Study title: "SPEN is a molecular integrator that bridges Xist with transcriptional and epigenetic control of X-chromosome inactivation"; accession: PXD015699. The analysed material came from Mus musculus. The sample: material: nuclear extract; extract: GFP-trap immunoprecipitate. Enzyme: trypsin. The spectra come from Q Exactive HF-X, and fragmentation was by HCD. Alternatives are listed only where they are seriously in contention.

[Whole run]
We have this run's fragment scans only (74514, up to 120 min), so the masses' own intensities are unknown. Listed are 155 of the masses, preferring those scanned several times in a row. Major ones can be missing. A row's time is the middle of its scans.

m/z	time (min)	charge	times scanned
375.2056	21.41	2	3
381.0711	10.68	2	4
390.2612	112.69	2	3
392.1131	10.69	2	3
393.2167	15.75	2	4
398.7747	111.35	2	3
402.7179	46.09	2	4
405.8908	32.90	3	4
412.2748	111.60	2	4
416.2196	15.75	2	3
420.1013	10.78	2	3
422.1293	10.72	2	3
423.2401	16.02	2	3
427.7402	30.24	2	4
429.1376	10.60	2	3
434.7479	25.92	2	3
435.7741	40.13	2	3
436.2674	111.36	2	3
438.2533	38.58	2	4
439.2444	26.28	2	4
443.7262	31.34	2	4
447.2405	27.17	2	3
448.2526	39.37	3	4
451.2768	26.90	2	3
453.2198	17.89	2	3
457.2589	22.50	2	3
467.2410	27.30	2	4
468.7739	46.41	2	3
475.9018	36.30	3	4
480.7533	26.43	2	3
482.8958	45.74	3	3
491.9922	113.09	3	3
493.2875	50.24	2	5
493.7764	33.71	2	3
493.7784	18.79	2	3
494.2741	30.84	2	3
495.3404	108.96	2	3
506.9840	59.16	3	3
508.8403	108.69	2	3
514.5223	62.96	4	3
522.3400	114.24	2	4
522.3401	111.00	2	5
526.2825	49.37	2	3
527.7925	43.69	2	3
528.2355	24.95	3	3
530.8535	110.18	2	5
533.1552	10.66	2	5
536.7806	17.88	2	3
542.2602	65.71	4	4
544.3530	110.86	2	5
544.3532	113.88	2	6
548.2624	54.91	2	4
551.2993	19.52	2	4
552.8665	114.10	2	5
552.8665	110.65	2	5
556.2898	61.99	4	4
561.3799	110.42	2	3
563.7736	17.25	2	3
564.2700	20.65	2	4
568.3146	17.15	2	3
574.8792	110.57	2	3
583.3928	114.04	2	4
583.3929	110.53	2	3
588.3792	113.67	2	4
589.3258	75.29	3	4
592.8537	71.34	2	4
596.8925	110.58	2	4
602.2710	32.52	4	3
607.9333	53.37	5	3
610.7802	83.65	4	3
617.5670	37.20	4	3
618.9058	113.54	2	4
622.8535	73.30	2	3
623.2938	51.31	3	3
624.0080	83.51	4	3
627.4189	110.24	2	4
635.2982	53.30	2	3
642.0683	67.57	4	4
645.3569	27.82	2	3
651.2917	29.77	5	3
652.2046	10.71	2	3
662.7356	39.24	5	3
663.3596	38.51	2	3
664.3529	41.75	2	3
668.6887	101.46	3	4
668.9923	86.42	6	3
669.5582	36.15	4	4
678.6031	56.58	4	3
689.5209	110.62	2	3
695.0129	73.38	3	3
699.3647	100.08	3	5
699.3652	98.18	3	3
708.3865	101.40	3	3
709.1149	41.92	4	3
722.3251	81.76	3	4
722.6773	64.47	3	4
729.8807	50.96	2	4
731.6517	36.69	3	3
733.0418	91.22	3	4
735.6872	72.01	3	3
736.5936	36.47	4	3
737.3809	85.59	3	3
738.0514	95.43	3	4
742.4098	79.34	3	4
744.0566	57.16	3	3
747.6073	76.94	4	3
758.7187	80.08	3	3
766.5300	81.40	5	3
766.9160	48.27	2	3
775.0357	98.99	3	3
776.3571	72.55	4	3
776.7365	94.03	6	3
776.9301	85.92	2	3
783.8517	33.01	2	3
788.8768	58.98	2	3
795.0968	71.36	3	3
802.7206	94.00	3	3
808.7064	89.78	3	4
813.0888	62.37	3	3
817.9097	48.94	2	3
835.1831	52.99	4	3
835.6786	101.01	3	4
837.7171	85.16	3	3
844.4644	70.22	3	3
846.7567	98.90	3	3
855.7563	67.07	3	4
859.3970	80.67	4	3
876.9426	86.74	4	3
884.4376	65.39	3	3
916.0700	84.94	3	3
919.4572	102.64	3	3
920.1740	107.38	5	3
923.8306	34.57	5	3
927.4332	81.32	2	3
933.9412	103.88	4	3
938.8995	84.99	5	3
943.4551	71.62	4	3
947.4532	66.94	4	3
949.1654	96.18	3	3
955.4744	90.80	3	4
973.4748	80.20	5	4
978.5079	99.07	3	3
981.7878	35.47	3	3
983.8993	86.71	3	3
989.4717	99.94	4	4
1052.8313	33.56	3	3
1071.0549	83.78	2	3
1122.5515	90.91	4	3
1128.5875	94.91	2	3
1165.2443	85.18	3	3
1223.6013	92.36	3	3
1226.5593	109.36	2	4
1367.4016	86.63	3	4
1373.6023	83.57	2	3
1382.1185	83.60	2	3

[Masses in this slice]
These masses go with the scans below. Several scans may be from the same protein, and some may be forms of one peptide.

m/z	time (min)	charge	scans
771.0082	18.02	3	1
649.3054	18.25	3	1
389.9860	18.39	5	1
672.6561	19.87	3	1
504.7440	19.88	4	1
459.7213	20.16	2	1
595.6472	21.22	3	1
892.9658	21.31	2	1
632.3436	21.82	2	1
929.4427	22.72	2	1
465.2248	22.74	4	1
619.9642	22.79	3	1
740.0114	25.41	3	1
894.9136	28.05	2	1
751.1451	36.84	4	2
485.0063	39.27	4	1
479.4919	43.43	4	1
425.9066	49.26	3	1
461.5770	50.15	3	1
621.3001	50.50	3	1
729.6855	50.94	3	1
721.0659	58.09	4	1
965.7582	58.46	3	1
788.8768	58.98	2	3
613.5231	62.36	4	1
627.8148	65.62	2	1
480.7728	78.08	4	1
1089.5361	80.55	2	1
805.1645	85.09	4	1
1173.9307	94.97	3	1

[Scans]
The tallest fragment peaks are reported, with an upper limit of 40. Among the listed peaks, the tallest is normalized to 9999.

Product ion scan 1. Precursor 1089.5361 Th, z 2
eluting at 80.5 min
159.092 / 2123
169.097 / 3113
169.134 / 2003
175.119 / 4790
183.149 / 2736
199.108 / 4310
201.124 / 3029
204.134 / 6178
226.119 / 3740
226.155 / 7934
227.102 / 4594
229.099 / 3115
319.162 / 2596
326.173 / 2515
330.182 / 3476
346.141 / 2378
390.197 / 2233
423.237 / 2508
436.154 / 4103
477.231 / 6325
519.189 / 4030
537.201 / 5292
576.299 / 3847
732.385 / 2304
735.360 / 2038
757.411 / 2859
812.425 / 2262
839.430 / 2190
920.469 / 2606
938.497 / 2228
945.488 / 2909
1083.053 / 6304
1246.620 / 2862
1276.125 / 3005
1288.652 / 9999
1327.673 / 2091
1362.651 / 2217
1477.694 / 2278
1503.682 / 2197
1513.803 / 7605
Peak annotations: internal PA 169.097 | y2 204.134 | internal QP 226.119 | internal PK 226.155 | y3 319.162 | y4 390.197 | b3 436.154 | y5 477.231 | b4-H2O 519.189 | b4 537.201 | y6 576.299 | y8 732.385 | y16^2 757.411 | y17-H2O^2 812.425 | y19^2 945.488 | y14 1288.652 | b14 1503.682 | y16 1513.803
First choice: (+42.01)-MDFTQPKPATALCGVVSADGK
Certainty: 0.99

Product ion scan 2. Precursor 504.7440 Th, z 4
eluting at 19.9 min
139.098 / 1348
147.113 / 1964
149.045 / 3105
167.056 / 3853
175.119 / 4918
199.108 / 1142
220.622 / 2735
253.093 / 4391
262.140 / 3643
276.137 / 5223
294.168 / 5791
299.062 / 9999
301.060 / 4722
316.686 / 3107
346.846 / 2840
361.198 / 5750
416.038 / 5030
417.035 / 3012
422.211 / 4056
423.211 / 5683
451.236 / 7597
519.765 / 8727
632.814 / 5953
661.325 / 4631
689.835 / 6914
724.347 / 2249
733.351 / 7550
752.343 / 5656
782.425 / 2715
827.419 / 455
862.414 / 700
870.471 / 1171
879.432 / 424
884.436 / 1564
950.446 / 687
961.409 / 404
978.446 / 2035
Peak annotations: y1 175.119 | b4^2 276.137 | b2 294.168 | y5^2 316.686 | y9^3 346.846 | y11^3 422.211 | b3 423.211 | y8^2 451.236 | y9^2 519.765 | y11^2 632.814 | y12^2 661.325 | y13^2 689.835 | y14-H2O^2 724.347 | y14^2 733.351 | b7 752.343 | y7-NH3 827.419 | y8-NH3 884.436 | a9 950.446 | b9-NH3 961.409 | b9 978.446
First choice: RHEQSGGPEHGPDRGPFR
Certainty: 0.99

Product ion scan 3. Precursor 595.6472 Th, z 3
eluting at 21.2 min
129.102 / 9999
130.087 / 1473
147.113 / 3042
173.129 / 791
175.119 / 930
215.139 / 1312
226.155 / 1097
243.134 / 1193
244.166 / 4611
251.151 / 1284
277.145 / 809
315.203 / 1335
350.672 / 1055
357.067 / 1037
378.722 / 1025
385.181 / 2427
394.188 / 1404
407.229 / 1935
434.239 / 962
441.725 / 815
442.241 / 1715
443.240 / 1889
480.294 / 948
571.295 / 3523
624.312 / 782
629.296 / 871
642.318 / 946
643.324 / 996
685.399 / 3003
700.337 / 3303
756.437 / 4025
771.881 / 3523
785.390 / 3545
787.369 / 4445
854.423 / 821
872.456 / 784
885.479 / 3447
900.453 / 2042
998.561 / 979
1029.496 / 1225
Peak annotations: y1-H2O 129.102 | y1-NH3 130.087 | y1 147.113 | internal LE-CO 215.139 | y2-H2O 226.155 | internal LE 243.134 | y2 244.166 | b6-H2O^2 277.145 | y3 315.203 | b7^2 350.672 | y8^2 378.722 | b8-H2O^2 385.181 | b8^2 394.188 | y9-H2O^2 434.239 | b9-H2O^2 441.725 | b5 443.240 | b6 571.295 | y7 685.399 | b7 700.337 | y8 756.437 | b8 787.369 | a9 872.456 | y9 885.479 | b9 900.453 | y10 998.561 | b10 1029.496
First choice: RAAGSQESLEAGNAKAPK
Certainty: 0.99

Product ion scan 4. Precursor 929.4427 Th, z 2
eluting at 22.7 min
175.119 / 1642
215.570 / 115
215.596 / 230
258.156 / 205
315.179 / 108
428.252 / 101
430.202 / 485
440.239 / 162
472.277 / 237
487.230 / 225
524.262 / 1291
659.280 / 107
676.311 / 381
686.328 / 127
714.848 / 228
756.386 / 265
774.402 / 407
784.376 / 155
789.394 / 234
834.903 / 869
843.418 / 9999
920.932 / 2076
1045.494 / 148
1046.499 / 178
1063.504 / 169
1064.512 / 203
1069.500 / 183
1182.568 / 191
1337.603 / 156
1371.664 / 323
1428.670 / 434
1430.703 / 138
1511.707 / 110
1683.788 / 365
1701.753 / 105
Peak annotations: y1 175.119 | internal TR 258.156 | internal TRG 315.179 | b4 430.202 | b5 487.230 | y6-NH3 659.280 | y6 676.311 | y12^2 686.328 | y13^2 714.848 | y14-NH3^2 784.376 | y7 789.394 | y15-NH3^2 834.903 | y15^2 843.418 | prec-NH3^2 920.932 | y9-H2O 1045.494 | y9-NH3 1046.499 | y9 1063.504 | y9 isotope 1064.512 | b10 1069.500 | b11 1182.568 | y12 1371.664 | y13 1428.670 | b16 1683.788
First choice: GDTRGPPNHHLGPMSER
Certainty: 0.90

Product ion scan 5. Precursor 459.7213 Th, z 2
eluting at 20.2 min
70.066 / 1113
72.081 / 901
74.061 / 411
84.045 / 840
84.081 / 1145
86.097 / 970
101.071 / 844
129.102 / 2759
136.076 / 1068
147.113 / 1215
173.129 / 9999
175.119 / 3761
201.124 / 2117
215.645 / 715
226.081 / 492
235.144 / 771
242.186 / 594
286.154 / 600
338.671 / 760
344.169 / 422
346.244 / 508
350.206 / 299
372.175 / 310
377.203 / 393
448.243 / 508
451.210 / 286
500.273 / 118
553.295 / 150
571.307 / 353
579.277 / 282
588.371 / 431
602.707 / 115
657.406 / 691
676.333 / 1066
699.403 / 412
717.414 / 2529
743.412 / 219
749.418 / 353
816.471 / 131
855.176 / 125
Peak annotations: Imm-P 70.066 | Imm-T 74.061 | Imm-E-H2O 84.045 | Imm-K-NH3 84.081 | a1 101.071 | y1-H2O 129.102 | y1 147.113 | b2-NH3 226.081 | y6^2 338.671 | y3 377.203 | y4 448.243 | prec-NH3^2 451.210 | y5 579.277 | y6 676.333
First choice: QNPMATEK
Certainty: 0.99

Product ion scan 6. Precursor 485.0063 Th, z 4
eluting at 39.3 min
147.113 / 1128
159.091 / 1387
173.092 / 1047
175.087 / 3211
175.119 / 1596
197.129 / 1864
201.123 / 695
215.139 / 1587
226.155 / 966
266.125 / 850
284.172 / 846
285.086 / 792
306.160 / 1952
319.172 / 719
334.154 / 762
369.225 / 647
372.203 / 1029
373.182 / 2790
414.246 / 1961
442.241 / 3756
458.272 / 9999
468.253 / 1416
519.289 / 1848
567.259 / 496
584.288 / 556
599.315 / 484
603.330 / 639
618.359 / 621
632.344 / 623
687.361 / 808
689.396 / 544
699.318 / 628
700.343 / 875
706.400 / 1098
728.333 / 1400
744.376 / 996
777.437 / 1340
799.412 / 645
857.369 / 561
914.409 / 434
Peak annotations: y1 147.113 | Imm-W 159.091 | y2 284.172 | a2 306.160 | b2 334.154 | y12^2 632.344 | y6 706.400 | y7 777.437
First choice: FWDPKTGQSLATLHAHK
Certainty: 0.90

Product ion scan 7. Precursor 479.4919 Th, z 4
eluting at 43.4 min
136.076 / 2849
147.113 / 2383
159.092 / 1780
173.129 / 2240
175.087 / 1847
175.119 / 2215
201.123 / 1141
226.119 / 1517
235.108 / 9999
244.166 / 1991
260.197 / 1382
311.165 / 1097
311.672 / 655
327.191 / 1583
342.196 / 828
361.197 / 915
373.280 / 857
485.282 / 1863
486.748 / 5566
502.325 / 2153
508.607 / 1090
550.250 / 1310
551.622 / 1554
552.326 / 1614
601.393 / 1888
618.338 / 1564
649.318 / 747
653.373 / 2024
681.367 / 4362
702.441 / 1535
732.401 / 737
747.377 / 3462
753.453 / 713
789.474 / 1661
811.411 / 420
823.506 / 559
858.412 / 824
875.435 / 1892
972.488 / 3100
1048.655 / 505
Peak annotations: Imm-W 159.092 | y1 175.119 | y2 361.197 | y7^2 486.748 | y4 618.338 | b12^2 649.318 | y5 747.377 | y14-NH3^2 811.411 | y6-NH3 858.412 | y6 875.435 | y7 972.488
First choice: EFEGRGGPLPQEEKWR
Certainty: 0.90
Probable second peptide in the scan: YKEEVSTVELIK (3+), giving y1 147.113 | y2 260.197 | y3 373.280 | y4 502.325 | b4 550.250 | y5 601.393 | y6 702.441 | y7 789.474

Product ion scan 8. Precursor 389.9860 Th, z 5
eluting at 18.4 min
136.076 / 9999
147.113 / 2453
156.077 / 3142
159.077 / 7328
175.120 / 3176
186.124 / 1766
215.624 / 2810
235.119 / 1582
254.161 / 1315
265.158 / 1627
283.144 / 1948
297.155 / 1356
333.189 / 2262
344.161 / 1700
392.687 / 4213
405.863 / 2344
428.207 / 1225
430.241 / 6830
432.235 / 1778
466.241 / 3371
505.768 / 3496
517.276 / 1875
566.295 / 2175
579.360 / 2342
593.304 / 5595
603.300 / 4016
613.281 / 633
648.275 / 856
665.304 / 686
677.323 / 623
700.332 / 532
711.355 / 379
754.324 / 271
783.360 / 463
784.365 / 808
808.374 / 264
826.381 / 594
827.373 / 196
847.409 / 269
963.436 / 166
Peak annotations: a2 159.077 | y1 175.120 | y4^2 215.624 | y3 333.189 | y4 430.241 | internal PRPD 466.241 | y5 517.276 | internal PRPDH 603.300 | y7 711.355 | y8-H2O 808.374 | y8 826.381 | y9 963.436
First choice: DAPRPDHPPHDGHSPASR
Certainty: 0.90

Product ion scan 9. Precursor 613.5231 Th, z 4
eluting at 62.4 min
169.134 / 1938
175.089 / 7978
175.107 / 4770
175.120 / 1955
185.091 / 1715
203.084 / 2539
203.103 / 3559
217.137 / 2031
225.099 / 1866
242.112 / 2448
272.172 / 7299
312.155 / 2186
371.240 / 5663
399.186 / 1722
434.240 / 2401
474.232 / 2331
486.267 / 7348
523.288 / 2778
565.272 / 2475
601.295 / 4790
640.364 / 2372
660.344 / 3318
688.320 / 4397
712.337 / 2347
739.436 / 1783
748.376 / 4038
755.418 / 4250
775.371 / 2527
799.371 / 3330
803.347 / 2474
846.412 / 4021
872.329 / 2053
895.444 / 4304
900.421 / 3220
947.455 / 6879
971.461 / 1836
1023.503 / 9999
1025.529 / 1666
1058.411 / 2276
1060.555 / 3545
Peak annotations: a2 175.089 | b2 203.084 | y9^2 474.232 | y5 523.288 | y6 660.344 | y7 775.371 | b13^2 803.347 | y8 846.412 | y9 947.455 | y10 1060.555
First choice: AMTWSHNDMWMLTADHGGYVK
Certainty: 0.90
Probable second peptide in the scan: TGRVGNLGLATSFFNER (3+), giving y1 175.120 | y4 565.272 | y5 712.337 | b8 755.418 | y6 799.371 | y7 900.421 | y8 971.461

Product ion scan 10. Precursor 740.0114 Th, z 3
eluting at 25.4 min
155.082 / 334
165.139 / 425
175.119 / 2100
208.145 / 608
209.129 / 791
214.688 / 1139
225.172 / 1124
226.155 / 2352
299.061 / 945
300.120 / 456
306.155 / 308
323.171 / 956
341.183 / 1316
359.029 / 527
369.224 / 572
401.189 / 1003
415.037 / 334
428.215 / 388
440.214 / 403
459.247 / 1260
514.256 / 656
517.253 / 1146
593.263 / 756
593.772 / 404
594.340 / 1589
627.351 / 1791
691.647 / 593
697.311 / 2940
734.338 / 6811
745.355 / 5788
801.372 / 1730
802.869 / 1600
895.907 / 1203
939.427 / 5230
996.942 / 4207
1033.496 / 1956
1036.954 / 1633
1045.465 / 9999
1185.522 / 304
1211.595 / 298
Peak annotations: internal PG 155.082 | y1 175.119 | b2-H2O 208.145 | b2-NH3 209.129 | b2 226.155 | internal PDS 300.120 | b3-H2O 323.171 | b3 341.183 | b4 428.215 | y7^2 440.214 | y3 459.247 | y9^2 517.253 | b10^2 593.263 | y18^3 697.311 | prec-NH3^3 734.338 | y13^2 745.355 | y14^2 802.869 | y15^2 895.907 | y16^2 939.427 | y17^2 996.942 | y9 1033.496 | y18-NH3^2 1036.954 | y18^2 1045.465 | b10 1185.522
First choice: KPDSWDGNREPGPGHEHFR
Certainty: 0.99

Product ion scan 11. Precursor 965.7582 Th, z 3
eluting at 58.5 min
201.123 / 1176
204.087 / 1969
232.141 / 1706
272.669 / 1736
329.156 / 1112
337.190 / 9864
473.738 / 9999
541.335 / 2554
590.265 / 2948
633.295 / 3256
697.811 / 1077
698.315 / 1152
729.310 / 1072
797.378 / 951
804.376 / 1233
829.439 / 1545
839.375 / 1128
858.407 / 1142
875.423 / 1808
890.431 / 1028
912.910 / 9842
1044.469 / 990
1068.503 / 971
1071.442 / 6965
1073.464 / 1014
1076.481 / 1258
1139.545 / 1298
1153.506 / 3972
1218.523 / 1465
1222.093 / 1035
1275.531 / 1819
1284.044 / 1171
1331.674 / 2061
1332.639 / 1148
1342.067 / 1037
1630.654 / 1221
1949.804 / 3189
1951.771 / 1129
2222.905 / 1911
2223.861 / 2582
Peak annotations: y2 232.141 | y5^2 272.669 | b3 329.156 | y6^2 337.190 | y9^2 473.738 | b5 590.265 | y12^2 633.295 | y13^2 697.811 | y13^2 isotope 698.315 | y16^2 839.375 | y8-NH3 858.407 | y8 875.423 | y17^2 912.910 | y10-NH3 1044.469 | b10 1071.442 | y20^2 1076.481 | y22^2 1153.506 | b11 1218.523 | b12 1275.531 | y24^2 1284.044 | b15 1630.654 | b18 1949.804 | b21 2222.905
First choice: GRDNFPGPDDFGPEEGFDASDEAAR(+14.02)GR
Certainty: 0.80
Could also be: none of these, probability 0.20

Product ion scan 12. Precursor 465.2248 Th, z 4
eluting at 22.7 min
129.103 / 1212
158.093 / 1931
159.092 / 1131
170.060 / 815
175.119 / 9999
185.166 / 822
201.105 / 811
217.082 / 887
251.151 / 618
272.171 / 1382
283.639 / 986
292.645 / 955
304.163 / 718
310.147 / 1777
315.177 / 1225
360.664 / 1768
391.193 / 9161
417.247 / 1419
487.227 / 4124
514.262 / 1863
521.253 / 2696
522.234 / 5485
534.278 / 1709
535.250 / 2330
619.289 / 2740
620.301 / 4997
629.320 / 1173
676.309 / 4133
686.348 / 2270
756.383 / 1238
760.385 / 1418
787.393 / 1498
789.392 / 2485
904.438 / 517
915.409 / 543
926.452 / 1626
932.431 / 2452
The same neutral mass as scan 4, at another charge and at about the same time. The peaks in common include scan 4's b5, y1, y6 and y7.
Peak annotations: y1-NH3 158.093 | y1 175.119 | internal DT 217.082 | internal HL 251.151 | b6-H2O^2 283.639 | b6^2 292.645 | y2 304.163 | y5^2 310.147 | internal TRG 315.177 | y3 391.193 | b5 487.227 | y4 522.234 | b10^2 535.250 | y5 619.289 | b12^2 620.301 | y6 676.309 | y7 789.392 | a9 904.438 | b9-NH3 915.409 | y8 926.452 | b9 932.431
First choice: GDTRGPPNHHLGPMSER
Certainty: 0.99

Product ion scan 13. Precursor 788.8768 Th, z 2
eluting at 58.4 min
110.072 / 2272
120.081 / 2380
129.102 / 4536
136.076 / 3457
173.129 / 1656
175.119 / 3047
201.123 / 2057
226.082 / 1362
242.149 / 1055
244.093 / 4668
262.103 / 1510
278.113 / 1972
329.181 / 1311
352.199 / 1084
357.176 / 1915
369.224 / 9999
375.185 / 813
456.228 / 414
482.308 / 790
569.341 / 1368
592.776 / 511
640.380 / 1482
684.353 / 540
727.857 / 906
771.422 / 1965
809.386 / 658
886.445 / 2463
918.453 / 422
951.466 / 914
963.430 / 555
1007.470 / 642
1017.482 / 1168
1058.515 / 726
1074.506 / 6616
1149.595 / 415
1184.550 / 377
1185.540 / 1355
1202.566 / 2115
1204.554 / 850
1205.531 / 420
Peak annotations: internal SL-CO 173.129 | y1 175.119 | internal SL 201.123 | internal LQ 242.149 | b3-H2O 244.093 | b3 262.103 | internal SLQ 329.181 | y3-NH3 352.199 | b4-H2O 357.176 | y3 369.224 | b4 375.185 | y4 482.308 | y5 569.341 | y11-H2O^2 592.776 | y6 640.380 | y7 771.422 | y8 886.445 | y9 1017.482 | y10 1074.506 | y11-H2O 1184.550 | y11-NH3 1185.540 | y11 1202.566
First choice: SSSLQGMDMASLPPR
Certainty: 0.99

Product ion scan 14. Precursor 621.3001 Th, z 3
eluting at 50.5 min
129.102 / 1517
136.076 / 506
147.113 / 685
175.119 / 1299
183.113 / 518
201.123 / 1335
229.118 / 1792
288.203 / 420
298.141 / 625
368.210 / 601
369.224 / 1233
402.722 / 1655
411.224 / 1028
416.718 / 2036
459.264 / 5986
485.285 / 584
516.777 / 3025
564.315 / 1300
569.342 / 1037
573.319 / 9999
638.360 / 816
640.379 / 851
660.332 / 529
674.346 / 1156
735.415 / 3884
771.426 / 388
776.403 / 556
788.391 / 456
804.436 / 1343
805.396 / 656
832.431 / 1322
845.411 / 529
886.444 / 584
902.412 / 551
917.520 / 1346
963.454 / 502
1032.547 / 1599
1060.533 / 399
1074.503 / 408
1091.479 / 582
Against scan 13, this peptide measures about 285.14 Da heavier. Shared peaks include scan 13's y1, y3, y5, y6, y7, y8 and y10. Shifted by that mass: scan 13's b4 to 660.332 (b6 here).
Peak annotations: y1 175.119 | y3 369.224 | y5 569.342 | y6 640.379 | b6 660.332 | y7 771.426 | b7 788.391 | b8 845.411 | y8 886.444 | y10 1074.503 | b10 1091.479
First choice: ERSSSLQGMDMASLPPR
Certainty: 0.90

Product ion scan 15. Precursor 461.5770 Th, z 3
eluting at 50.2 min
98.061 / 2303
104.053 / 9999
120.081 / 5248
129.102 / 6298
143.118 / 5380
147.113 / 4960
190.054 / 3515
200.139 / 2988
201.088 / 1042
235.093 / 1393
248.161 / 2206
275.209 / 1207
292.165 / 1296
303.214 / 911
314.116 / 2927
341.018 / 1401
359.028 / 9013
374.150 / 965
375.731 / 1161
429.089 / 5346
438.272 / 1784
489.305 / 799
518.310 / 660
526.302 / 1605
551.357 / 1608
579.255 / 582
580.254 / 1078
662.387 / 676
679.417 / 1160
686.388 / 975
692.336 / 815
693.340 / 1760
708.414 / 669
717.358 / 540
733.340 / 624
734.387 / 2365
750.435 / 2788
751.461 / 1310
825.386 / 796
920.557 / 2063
Peak annotations: Imm-M 104.053 | y1-H2O 129.102 | y1 147.113 | b2 201.088 | y2 275.209 | b3-H2O 314.116 | y6^2 375.731 | y3 438.272 | y9^2 526.302 | y4 551.357 | y5-NH3 662.387 | y5 679.417 | y8 920.557
First choice: EAMMGLAQLYKK
Certainty: 0.50
Could also be: EAMMGLAQIYKK, probability 0.50

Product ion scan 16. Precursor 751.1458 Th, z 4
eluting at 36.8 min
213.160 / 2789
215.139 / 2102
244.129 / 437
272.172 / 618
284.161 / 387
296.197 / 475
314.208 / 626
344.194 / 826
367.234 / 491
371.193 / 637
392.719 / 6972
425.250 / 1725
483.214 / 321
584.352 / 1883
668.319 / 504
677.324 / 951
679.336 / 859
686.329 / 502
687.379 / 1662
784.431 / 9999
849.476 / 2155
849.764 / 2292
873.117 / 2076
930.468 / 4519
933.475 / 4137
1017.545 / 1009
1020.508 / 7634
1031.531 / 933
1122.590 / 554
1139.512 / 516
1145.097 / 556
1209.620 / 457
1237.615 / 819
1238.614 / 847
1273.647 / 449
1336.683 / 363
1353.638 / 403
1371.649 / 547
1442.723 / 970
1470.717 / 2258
Peak annotations: b2 213.160 | internal TAA 244.129 | y2 272.172 | b3-H2O 296.197 | b3 314.208 | b4-H2O 367.234 | y8^2 425.250 | y5 584.352 | y25^3 873.117 | y27^3 930.468 | y19^2 1031.531 | y11 1122.590 | y21^2 1145.097 | b24^2 1209.620 | y12 1237.615 | y12 isotope 1238.614 | y24^2 1273.647 | y13 1336.683
First choice: IVTAAGAENIQKPDEKVDESGPPAPSKPR
Certainty: 0.90
Probable second peptide in the scan: TLSSPSNRPSGEASVPPTSAVGR (3+), giving b2 215.139 | y7 687.379 | y8 784.431 | b14 1371.649 | b15 1470.717

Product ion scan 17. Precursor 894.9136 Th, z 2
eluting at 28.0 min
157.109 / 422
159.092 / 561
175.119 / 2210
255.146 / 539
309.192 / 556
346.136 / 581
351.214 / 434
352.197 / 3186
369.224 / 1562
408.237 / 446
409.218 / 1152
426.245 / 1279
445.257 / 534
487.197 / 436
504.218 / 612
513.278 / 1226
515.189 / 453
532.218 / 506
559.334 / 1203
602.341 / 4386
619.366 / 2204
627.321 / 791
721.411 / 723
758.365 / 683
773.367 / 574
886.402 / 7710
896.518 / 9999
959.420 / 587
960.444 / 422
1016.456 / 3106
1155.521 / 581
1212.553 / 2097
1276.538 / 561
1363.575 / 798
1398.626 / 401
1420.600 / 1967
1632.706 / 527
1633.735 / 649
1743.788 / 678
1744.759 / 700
Peak annotations: y1-H2O 157.109 | Imm-W 159.092 | y1 175.119 | y2-NH3 255.146 | b4 346.136 | y3-H2O 351.214 | y3-NH3 352.197 | y3 369.224 | y4-H2O 408.237 | y4-NH3 409.218 | y4 426.245 | a5 504.218 | y5 513.278 | b5-NH3 515.189 | b5 532.218 | y6 627.321 | y7 758.365 | b7 773.367 | prec-NH3^2 886.402 | y10 1016.456 | b12 1276.538 | b13 1363.575 | b14 1420.600
First choice: SGSNWGR(+28.03)GSNMNSGPPR
Certainty: 0.70
Could also be: none of these, probability 0.30

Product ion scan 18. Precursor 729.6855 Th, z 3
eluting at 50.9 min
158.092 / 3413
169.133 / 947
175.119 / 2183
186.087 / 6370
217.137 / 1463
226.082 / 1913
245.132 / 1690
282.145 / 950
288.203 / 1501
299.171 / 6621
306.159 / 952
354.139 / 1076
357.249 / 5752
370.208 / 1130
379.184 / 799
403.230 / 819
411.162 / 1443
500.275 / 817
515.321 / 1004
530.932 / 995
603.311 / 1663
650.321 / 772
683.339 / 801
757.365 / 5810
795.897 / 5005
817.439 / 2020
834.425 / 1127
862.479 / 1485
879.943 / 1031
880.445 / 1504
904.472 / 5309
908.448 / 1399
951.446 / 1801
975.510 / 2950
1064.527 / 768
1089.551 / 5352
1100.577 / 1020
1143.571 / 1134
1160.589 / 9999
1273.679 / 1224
Peak annotations: y1-NH3 158.092 | y1 175.119 | b2-H2O 226.082 | y2 306.159 | b3-H2O 354.139 | y6^2 379.184 | b4-H2O 411.162 | y12^2 683.339 | y6 757.365 | y14^2 795.897 | y16^2 879.943 | y16^2 isotope 880.445 | y17^2 908.448 | y8 951.446 | y9 1064.527
First choice: ENQGPAPQGLMIGHPPQEMR
Certainty: 0.90
Probable second peptide in the scan: NAIANASTLAEVER (2+), giving b2 186.087 | b3 299.171 | b4 370.208 | y3 403.230 | y5 603.311 | y7 817.439 | y8 904.472 | y9 975.510 | y10 1089.551 | y11 1160.589 | y12 1273.679

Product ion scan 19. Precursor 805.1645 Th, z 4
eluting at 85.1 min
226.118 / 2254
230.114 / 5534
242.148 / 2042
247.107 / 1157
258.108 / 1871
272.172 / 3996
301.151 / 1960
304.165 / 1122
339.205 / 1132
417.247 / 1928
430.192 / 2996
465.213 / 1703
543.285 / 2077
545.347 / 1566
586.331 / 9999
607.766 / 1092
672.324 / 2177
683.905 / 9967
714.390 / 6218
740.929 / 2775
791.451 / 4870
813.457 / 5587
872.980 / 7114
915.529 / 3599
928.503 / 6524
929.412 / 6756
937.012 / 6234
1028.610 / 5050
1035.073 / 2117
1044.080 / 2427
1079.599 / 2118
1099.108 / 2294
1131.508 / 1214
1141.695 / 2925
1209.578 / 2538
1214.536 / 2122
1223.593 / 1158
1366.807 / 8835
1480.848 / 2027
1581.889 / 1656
Peak annotations: internal PQ 226.118 | b2 230.114 | internal LQ 242.148 | internal EQ 258.108 | b3 301.151 | y2 304.165 | internal PQL 339.205 | y3 417.247 | b4 430.192 | b5 543.285 | y4 545.347 | b6 672.324 | y11^2 683.905 | y12^2 740.929 | y13^2 791.451 | y14^2 872.980 | y7 915.529 | y15-NH3^2 928.503 | b8 929.412 | y15^2 937.012 | y8 1028.610 | y17-H2O^2 1035.073 | y17^2 1044.080 | y18^2 1079.599 | b10 1131.508 | y9 1141.695 | b11-H2O 1214.536 | y11 1366.807 | y12 1480.848 | y13 1581.889
First choice: TQAEIEQEMATLQYTNPQLLEQLKIER
Certainty: 0.99

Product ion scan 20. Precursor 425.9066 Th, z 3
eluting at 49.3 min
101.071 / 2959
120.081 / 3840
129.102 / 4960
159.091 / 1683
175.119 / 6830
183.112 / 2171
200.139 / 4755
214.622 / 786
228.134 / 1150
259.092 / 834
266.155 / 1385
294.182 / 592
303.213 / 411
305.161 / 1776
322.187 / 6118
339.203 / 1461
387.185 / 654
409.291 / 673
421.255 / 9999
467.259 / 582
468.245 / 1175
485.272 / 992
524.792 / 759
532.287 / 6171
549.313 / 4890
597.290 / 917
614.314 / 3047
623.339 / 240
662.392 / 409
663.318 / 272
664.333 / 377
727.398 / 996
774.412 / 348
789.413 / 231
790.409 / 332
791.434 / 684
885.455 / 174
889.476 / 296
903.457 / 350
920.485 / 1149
Peak annotations: Imm-Q 101.071 | Imm-F 120.081 | y1 175.119 | a2 200.139 | b2 228.134 | internal EE 259.092 | y2-NH3 305.161 | y2 322.187 | b3-NH3 339.203 | internal KEE 387.185 | y3 421.255 | b4-H2O 467.259 | b4-NH3 468.245 | b4 485.272 | y8^2 524.792 | y4-NH3 532.287 | y4 549.313 | b5-NH3 597.290 | b5 614.314 | y5 662.392 | b6 727.398 | y6-NH3 774.412 | y6 791.434 | y7-NH3 903.457 | y7 920.485
First choice: NLKEELQVFR
Certainty: 0.99

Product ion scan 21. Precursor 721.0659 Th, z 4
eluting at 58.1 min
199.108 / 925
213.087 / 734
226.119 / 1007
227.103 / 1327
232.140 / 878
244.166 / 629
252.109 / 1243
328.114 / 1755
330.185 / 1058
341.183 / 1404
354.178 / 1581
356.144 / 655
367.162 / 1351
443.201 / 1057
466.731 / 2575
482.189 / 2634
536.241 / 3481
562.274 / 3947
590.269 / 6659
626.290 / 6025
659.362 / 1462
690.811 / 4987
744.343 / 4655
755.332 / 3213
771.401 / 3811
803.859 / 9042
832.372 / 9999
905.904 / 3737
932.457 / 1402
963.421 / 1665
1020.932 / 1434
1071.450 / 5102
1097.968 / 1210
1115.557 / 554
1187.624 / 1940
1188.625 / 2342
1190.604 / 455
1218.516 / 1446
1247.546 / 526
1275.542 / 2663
Peak annotations: internal PE-CO 199.108 | internal PD 213.087 | internal PE 227.103 | y2 232.140 | internal PDD 328.114 | y6^2 330.185 | internal PEE 356.144 | internal PGPD 367.162 | b4 443.201 | y9^2 466.731 | internal PGPDD 482.189 | y15^3 536.241 | a5 562.274 | b5 590.269 | y12^2 626.290 | y6 659.362 | y13^2 690.811 | b7 744.343 | y14^2 755.332 | y15^2 803.859 | y16^2 832.372 | y17^2 905.904 | y9 932.457 | y18^2 963.421 | y19^2 1020.932 | b10 1071.450 | y21^2 1097.968 | b11 1218.516 | a12 1247.546 | b12 1275.542
First choice: GRDNFPGPDDFGPEEGFDASDEAARGR
Certainty: 0.99

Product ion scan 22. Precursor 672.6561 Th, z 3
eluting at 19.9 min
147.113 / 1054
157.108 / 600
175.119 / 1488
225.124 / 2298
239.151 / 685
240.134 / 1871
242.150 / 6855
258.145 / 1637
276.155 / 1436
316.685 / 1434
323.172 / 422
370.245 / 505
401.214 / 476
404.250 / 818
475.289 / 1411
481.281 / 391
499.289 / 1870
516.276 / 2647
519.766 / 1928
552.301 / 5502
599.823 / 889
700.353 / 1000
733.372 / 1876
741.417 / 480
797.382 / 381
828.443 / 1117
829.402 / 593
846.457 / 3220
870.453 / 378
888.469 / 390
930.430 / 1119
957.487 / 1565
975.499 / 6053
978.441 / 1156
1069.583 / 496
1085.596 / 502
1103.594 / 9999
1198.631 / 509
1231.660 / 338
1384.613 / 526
Same neutral mass as scan 2, in a different charge state and at about the same time. The peaks in common include scan 2's b9, y1, y5^2 and y9^2.
Peak annotations: y1-H2O 157.108 | y1 175.119 | b2-H2O 276.155 | y5^2 316.685 | y9^2 519.766 | y15^2 797.382 | y17^2 930.430 | b9 978.441 | b13 1384.613
First choice: RHEQSGGPEHGPDRGPFR
Certainty: 0.90
Probable second peptide in the scan: IQKELEEAKEK (2+), giving y1 147.113 | b2 242.150 | b3 370.245 | y3 404.250 | y4 475.289 | b4 499.289 | y6 733.372 | b6 741.417 | y7 846.457 | b7 870.453 | y8 975.499 | b9 1069.583 | y9 1103.594 | b10 1198.631 | y10 1231.660

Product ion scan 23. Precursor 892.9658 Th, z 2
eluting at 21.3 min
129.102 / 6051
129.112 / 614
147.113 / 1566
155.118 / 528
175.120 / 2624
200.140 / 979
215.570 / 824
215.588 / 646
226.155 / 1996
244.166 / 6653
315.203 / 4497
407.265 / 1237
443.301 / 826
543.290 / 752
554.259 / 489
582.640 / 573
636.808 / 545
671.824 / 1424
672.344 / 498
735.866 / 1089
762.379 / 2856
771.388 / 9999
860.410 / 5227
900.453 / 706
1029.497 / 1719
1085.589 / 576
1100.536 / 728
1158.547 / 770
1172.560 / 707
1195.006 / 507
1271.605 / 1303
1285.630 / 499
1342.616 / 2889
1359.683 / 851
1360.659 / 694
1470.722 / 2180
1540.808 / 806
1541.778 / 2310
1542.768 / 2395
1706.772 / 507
Same neutral mass as scan 3, at another charge and at about the same time. The peaks in common include scan 3's b9, b10, y1, y2 and y3.
Peak annotations: y1-H2O 129.102 | a1 129.112 | y1 147.113 | internal AK 200.140 | y2-H2O 226.155 | y2 244.166 | y3 315.203 | y4 443.301 | b6-NH3 554.259 | b14^2 671.824 | b15^2 735.866 | b16-H2O^2 762.379 | b16^2 771.388 | b9 900.453 | b10 1029.497 | y11 1085.589 | b11 1100.536 | b13 1271.605 | b14 1342.616 | b15 1470.722 | b16 1541.778 | b16 isotope 1542.768
First choice: RAAGSQESLEAGNAKAPK
Certainty: 0.99

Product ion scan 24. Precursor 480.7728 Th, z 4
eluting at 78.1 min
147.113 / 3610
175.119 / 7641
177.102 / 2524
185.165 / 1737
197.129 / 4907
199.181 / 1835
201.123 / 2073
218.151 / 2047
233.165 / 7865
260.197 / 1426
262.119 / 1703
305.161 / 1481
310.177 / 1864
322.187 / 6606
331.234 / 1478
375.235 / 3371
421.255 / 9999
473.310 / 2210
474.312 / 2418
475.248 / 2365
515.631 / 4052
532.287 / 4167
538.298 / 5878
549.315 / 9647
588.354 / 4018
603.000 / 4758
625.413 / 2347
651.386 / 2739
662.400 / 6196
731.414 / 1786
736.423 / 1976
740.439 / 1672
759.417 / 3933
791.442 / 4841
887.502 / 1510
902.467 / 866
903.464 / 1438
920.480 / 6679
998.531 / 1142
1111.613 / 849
Compared with scan 20, this peptide measures about 644.36 Da heavier. Shared peaks include scan 20's y1, y2, y3, y4, y5, y6 and y7.
Peak annotations: y1 175.119 | a2 233.165 | y2-NH3 305.161 | y2 322.187 | y3 421.255 | y12^3 515.631 | y4-NH3 532.287 | y4 549.315 | y14^3 603.000 | y5 662.400 | a6 731.414 | b6 759.417 | y6 791.442 | y7-H2O 902.467 | y7-NH3 903.464 | y7 920.480 | b9-H2O 1111.613
First choice: LFDIRNLKEELQVFR
Certainty: 0.99

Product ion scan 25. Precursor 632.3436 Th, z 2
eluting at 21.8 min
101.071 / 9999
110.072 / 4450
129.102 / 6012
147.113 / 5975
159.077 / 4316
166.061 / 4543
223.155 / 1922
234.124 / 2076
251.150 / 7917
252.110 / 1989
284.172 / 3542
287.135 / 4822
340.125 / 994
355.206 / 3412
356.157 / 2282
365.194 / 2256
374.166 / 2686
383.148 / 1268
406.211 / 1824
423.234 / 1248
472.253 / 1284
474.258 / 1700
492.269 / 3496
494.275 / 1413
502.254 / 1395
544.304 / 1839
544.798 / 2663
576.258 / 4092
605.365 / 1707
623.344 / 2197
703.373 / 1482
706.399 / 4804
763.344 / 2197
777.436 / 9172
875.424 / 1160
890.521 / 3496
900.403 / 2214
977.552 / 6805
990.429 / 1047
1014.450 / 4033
Relative to scan 6, this peptide measures about 673.32 Da lighter. Shared peaks include scan 6's y1, y2, y6 and y7.
Peak annotations: Imm-Q 101.071 | Imm-H 110.072 | y1-H2O 129.102 | y1 147.113 | b2 159.077 | y2 284.172 | b3 287.135 | y3 355.206 | b4-H2O 356.157 | b4 374.166 | internal ATLH 423.234 | y4-H2O 474.258 | y4 492.269 | y10-H2O^2 544.304 | y10-NH3^2 544.798 | prec-H2O^2 623.344 | y6 706.399 | y7 777.436 | y8 890.521 | y9 977.552
First choice: TGQSLATLHAHK
Certainty: 0.99
Probable second peptide in the scan: IHNHMPEMQK (2+), giving b2 251.150 | b3 365.194 | y3 406.211 | b4 502.254 | y6 763.344 | y7 900.403 | b8 990.429 | y8 1014.450

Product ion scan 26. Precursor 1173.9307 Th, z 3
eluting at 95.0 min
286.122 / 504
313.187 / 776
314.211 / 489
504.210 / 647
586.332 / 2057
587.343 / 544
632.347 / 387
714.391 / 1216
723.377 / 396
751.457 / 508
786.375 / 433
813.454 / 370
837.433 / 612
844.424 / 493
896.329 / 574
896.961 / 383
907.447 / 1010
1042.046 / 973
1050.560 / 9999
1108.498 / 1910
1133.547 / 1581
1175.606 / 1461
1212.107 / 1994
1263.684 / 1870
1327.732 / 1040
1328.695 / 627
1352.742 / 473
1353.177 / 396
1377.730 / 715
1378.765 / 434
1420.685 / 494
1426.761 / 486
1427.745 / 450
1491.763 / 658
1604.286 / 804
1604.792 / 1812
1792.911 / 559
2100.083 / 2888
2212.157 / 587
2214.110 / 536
Peak annotations: b3 313.187 | internal PDAGY 504.210 | y11^2 632.347 | y6 751.457 | y16^2 896.961 | y19-NH3^2 1042.046 | y19^2 1050.560 | y11 1263.684 | y12 1377.730 | b13 1420.685 | y13 1491.763 | y29^2 1604.286 | y29^2 isotope 1604.792 | y16 1792.911 | y19 2100.083
First choice: AIQPDAGYYNDLVPPIGMLNNPMNAVTTKFVR
Certainty: 0.60
Could also be: none of these, probability 0.40

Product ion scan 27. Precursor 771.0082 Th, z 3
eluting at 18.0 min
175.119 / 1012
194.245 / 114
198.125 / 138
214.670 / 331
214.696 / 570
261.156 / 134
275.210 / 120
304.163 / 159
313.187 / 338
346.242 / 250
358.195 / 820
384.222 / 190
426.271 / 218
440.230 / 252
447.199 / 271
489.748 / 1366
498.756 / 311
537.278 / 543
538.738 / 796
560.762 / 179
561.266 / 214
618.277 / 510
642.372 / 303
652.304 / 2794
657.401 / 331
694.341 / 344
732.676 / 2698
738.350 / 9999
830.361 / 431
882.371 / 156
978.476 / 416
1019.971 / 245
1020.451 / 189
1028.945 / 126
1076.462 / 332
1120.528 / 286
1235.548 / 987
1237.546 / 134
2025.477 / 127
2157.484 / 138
Relative to scan 8, this peptide measures about 365.11 Da heavier. The peaks in common include scan 8's y1. Shifted by that mass: that scan's y5 to 882.371 (y7 here), y7 to 1076.462 (y9 here).
Peak annotations: y1 175.119 | y2 304.163 | y6^2 358.195 | b4 440.230 | internal PDHP 447.199 | y9-H3PO4^2 489.748 | b5 537.278 | y9^2 538.738 | b10^2 560.762 | b10^2 isotope 561.266 | b11^2 618.277 | b6 652.304 | prec-H3PO4^3 738.350 | y14^2 830.361 | y7 882.371 | y9-H3PO4 978.476 | b19-H3PO4^2 1019.971 | y9 1076.462 | b10 1120.528 | b11 1235.548
First choice: DAPRPDHPPHDGHS(+79.97)PASRER
Certainty: 0.80
Could also be: none of these, probability 0.20

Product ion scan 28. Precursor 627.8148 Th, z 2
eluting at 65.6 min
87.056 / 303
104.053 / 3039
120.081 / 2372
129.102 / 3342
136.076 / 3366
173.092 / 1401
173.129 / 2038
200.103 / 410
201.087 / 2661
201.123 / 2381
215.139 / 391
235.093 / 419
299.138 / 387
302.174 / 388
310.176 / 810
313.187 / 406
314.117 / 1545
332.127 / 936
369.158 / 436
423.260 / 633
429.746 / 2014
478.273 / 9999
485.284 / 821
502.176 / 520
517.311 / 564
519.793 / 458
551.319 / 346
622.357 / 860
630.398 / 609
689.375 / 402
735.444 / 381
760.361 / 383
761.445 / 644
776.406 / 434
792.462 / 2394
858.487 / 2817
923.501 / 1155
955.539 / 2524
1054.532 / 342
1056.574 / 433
Peak annotations: Imm-M 104.053 | y1-H2O 129.102 | Imm-Y 136.076 | a2 173.092 | b2 201.087 | y2 310.176 | internal LAQ 313.187 | b3-H2O 314.117 | b3 332.127 | y3 423.260 | b5-H2O 502.176 | y4 551.319 | y5 622.357 | y6 735.444 | y7 792.462 | y8 923.501
First choice: EAMMGLAQLYK
Certainty: 0.50
Could also be: EAMMGLAQIYK, probability 0.50

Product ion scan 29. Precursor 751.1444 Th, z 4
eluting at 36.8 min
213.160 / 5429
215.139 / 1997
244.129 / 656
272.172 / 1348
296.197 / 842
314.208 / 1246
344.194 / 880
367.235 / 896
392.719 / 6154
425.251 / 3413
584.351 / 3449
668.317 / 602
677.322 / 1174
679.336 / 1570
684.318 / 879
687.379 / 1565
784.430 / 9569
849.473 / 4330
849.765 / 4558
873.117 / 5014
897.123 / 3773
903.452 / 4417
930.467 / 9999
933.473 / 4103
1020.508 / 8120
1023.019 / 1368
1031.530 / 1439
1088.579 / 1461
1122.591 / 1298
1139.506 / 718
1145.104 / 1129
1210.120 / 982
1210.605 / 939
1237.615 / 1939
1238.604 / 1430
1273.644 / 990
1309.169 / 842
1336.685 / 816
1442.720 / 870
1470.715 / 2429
Same precursor as scan 16 and at about the same time. Shared peaks include that scan's y11, y12, y13, y19^2, y21^2, y24^2, y25^3 and y27^3.
Peak annotations: b2 213.160 | internal TAA 244.129 | y2 272.172 | b3-H2O 296.197 | b3 314.208 | b4-H2O 367.235 | y8^2 425.251 | internal PDEKVD 684.318 | y25^3 873.117 | y17^2 903.452 | y27^3 930.467 | y19-NH3^2 1023.019 | y19^2 1031.530 | y11 1122.591 | y21^2 1145.104 | y12 1237.615 | y24^2 1273.644 | y25^2 1309.169 | y13 1336.685
First choice: IVTAAGAENIQKPDEKVDESGPPAPSKPR
Certainty: 0.90

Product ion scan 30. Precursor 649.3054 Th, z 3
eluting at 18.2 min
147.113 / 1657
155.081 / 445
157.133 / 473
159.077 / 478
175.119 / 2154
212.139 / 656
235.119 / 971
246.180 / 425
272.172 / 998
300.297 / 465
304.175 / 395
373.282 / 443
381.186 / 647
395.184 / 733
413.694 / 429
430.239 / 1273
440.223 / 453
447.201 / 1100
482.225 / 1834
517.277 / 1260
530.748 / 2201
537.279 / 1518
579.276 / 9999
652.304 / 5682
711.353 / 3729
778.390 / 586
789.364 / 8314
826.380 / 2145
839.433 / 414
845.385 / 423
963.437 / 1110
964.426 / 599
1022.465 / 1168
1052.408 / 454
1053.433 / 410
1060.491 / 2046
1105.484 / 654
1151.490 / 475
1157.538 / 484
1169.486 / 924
The same neutral mass as scan 8, in a different charge state and at about the same time. Shared peaks include that scan's y1, y4, y5, y7, y8 and y9.
Peak annotations: a2 159.077 | y1 175.119 | internal HP 235.119 | b7^2 395.184 | y8^2 413.694 | y4 430.239 | b4 440.223 | internal PDHP 447.201 | y9^2 482.225 | y5 517.277 | y10^2 530.748 | b5 537.279 | y11^2 579.276 | b6 652.304 | y7 711.353 | b7 789.364 | y8 826.380 | y9 963.437 | y10 1060.491 | y11 1157.538
First choice: DAPRPDHPPHDGHSPASR
Certainty: 0.99

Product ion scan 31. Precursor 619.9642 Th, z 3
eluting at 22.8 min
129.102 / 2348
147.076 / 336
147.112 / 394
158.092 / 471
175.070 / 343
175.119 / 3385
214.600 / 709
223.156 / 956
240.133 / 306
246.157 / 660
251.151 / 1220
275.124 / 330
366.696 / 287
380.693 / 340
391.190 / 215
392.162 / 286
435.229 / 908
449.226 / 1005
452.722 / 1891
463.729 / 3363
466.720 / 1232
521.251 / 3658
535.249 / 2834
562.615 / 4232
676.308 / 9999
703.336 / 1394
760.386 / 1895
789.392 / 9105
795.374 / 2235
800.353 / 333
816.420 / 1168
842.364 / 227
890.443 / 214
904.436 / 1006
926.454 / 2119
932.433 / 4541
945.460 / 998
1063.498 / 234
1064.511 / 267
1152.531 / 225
Same neutral mass as scan 4, at another charge and at about the same time. Shared peaks include scan 4's y1, y6 and y7.
Peak annotations: y1-NH3 158.092 | y1 175.119 | internal HL-CO 223.156 | internal HL 251.151 | internal HH 275.124 | y3 391.190 | y8^2 463.729 | b9^2 466.720 | b10^2 535.249 | y15^3 562.615 | y6 676.308 | y7 789.392 | b8 795.374 | a9 904.436 | y8 926.454 | b9 932.433
First choice: GDTRGPPNHHLGPMSER
Certainty: 0.90

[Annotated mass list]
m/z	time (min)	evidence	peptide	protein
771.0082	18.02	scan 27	DAPRPDHPPHDGHS(+79.97)PASRER (uncertain)	Wdr33, if the peptide is right
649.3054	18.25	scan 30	DAPRPDHPPHDGHSPASR	Wdr33
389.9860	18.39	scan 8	DAPRPDHPPHDGHSPASR	Wdr33
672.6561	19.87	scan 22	RHEQSGGPEHGPDRGPFR	Wdr33
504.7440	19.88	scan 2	RHEQSGGPEHGPDRGPFR	Wdr33
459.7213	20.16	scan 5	QNPMATEK	Pds5a
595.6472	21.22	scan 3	RAAGSQESLEAGNAKAPK	Pds5a
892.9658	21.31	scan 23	RAAGSQESLEAGNAKAPK	Pds5a
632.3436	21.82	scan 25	TGQSLATLHAHK	Wdr33
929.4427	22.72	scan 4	GDTRGPPNHHLGPMSER	Wdr33
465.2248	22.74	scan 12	GDTRGPPNHHLGPMSER	Wdr33
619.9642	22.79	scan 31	GDTRGPPNHHLGPMSER	Wdr33
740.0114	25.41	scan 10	KPDSWDGNREPGPGHEHFR	Wdr33
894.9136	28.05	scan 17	SGSNWGR(+28.03)GSNMNSGPPR (uncertain)	Wdr33, if the peptide is right
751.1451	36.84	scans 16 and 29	IVTAAGAENIQKPDEKVDESGPPAPSKPR	Pds5a
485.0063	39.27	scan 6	FWDPKTGQSLATLHAHK	Wdr33
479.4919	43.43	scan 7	EFEGRGGPLPQEEKWR	Wdr33
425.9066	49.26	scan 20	NLKEELQVFR	Wdr33
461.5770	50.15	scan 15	EAMMGLAQLYKK (I or L uncertain)	Pds5a (or a close relative)
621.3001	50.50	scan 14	ERSSSLQGMDMASLPPR	Wdr33
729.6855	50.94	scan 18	ENQGPAPQGLMIGHPPQEMR	Wdr33
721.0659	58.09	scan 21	GRDNFPGPDDFGPEEGFDASDEAARGR	Wdr33
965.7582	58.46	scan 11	GRDNFPGPDDFGPEEGFDASDEAAR(+14.02)GR (uncertain)	Wdr33, if the peptide is right
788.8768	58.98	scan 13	SSSLQGMDMASLPPR	Wdr33
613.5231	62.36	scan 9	AMTWSHNDMWMLTADHGGYVK	Wdr33
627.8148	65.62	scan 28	EAMMGLAQLYK (I or L uncertain)	Pds5a (or a close relative)
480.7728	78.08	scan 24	LFDIRNLKEELQVFR	Wdr33
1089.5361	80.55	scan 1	(+42.01)-MDFTQPKPATALCGVVSADGK	Pds5a
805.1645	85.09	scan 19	TQAEIEQEMATLQYTNPQLLEQLKIER	Wdr33
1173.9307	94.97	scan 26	AIQPDAGYYNDLVPPIGMLNNPMNAVTTKFVR (uncertain)	Wdr33, if the peptide is right

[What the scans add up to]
- Scans 1, 3, 5, 15, 16, 23, 28 and 29: 6 peptides of Sister chromatid cohesion protein PDS5 homolog A (Pds5a, Q6A026). These scans cover residues 1-21, 416-427, 984-991, 1239-1267 and 1296-1313 of its 1332 residues. 2 of the peptides could also come from a close relative.
- Scans 2, 4, 6, 7, 8, 9, 10, 12, 13, 14, 18, 19, 20, 21, 22, 24, 25, 30 and 31: 15 peptides of pre-mRNA 3' end processing protein WDR33 (Wdr33, Q8K4P0). These scans cover residues 166-186, 272-288, 314-328, 537-563, 786-805, 951-985, 1024-1039, 1113-1139 and 1172-1225 of its 1330 residues. Scans 11, 17, 26 and 27 may belong here too.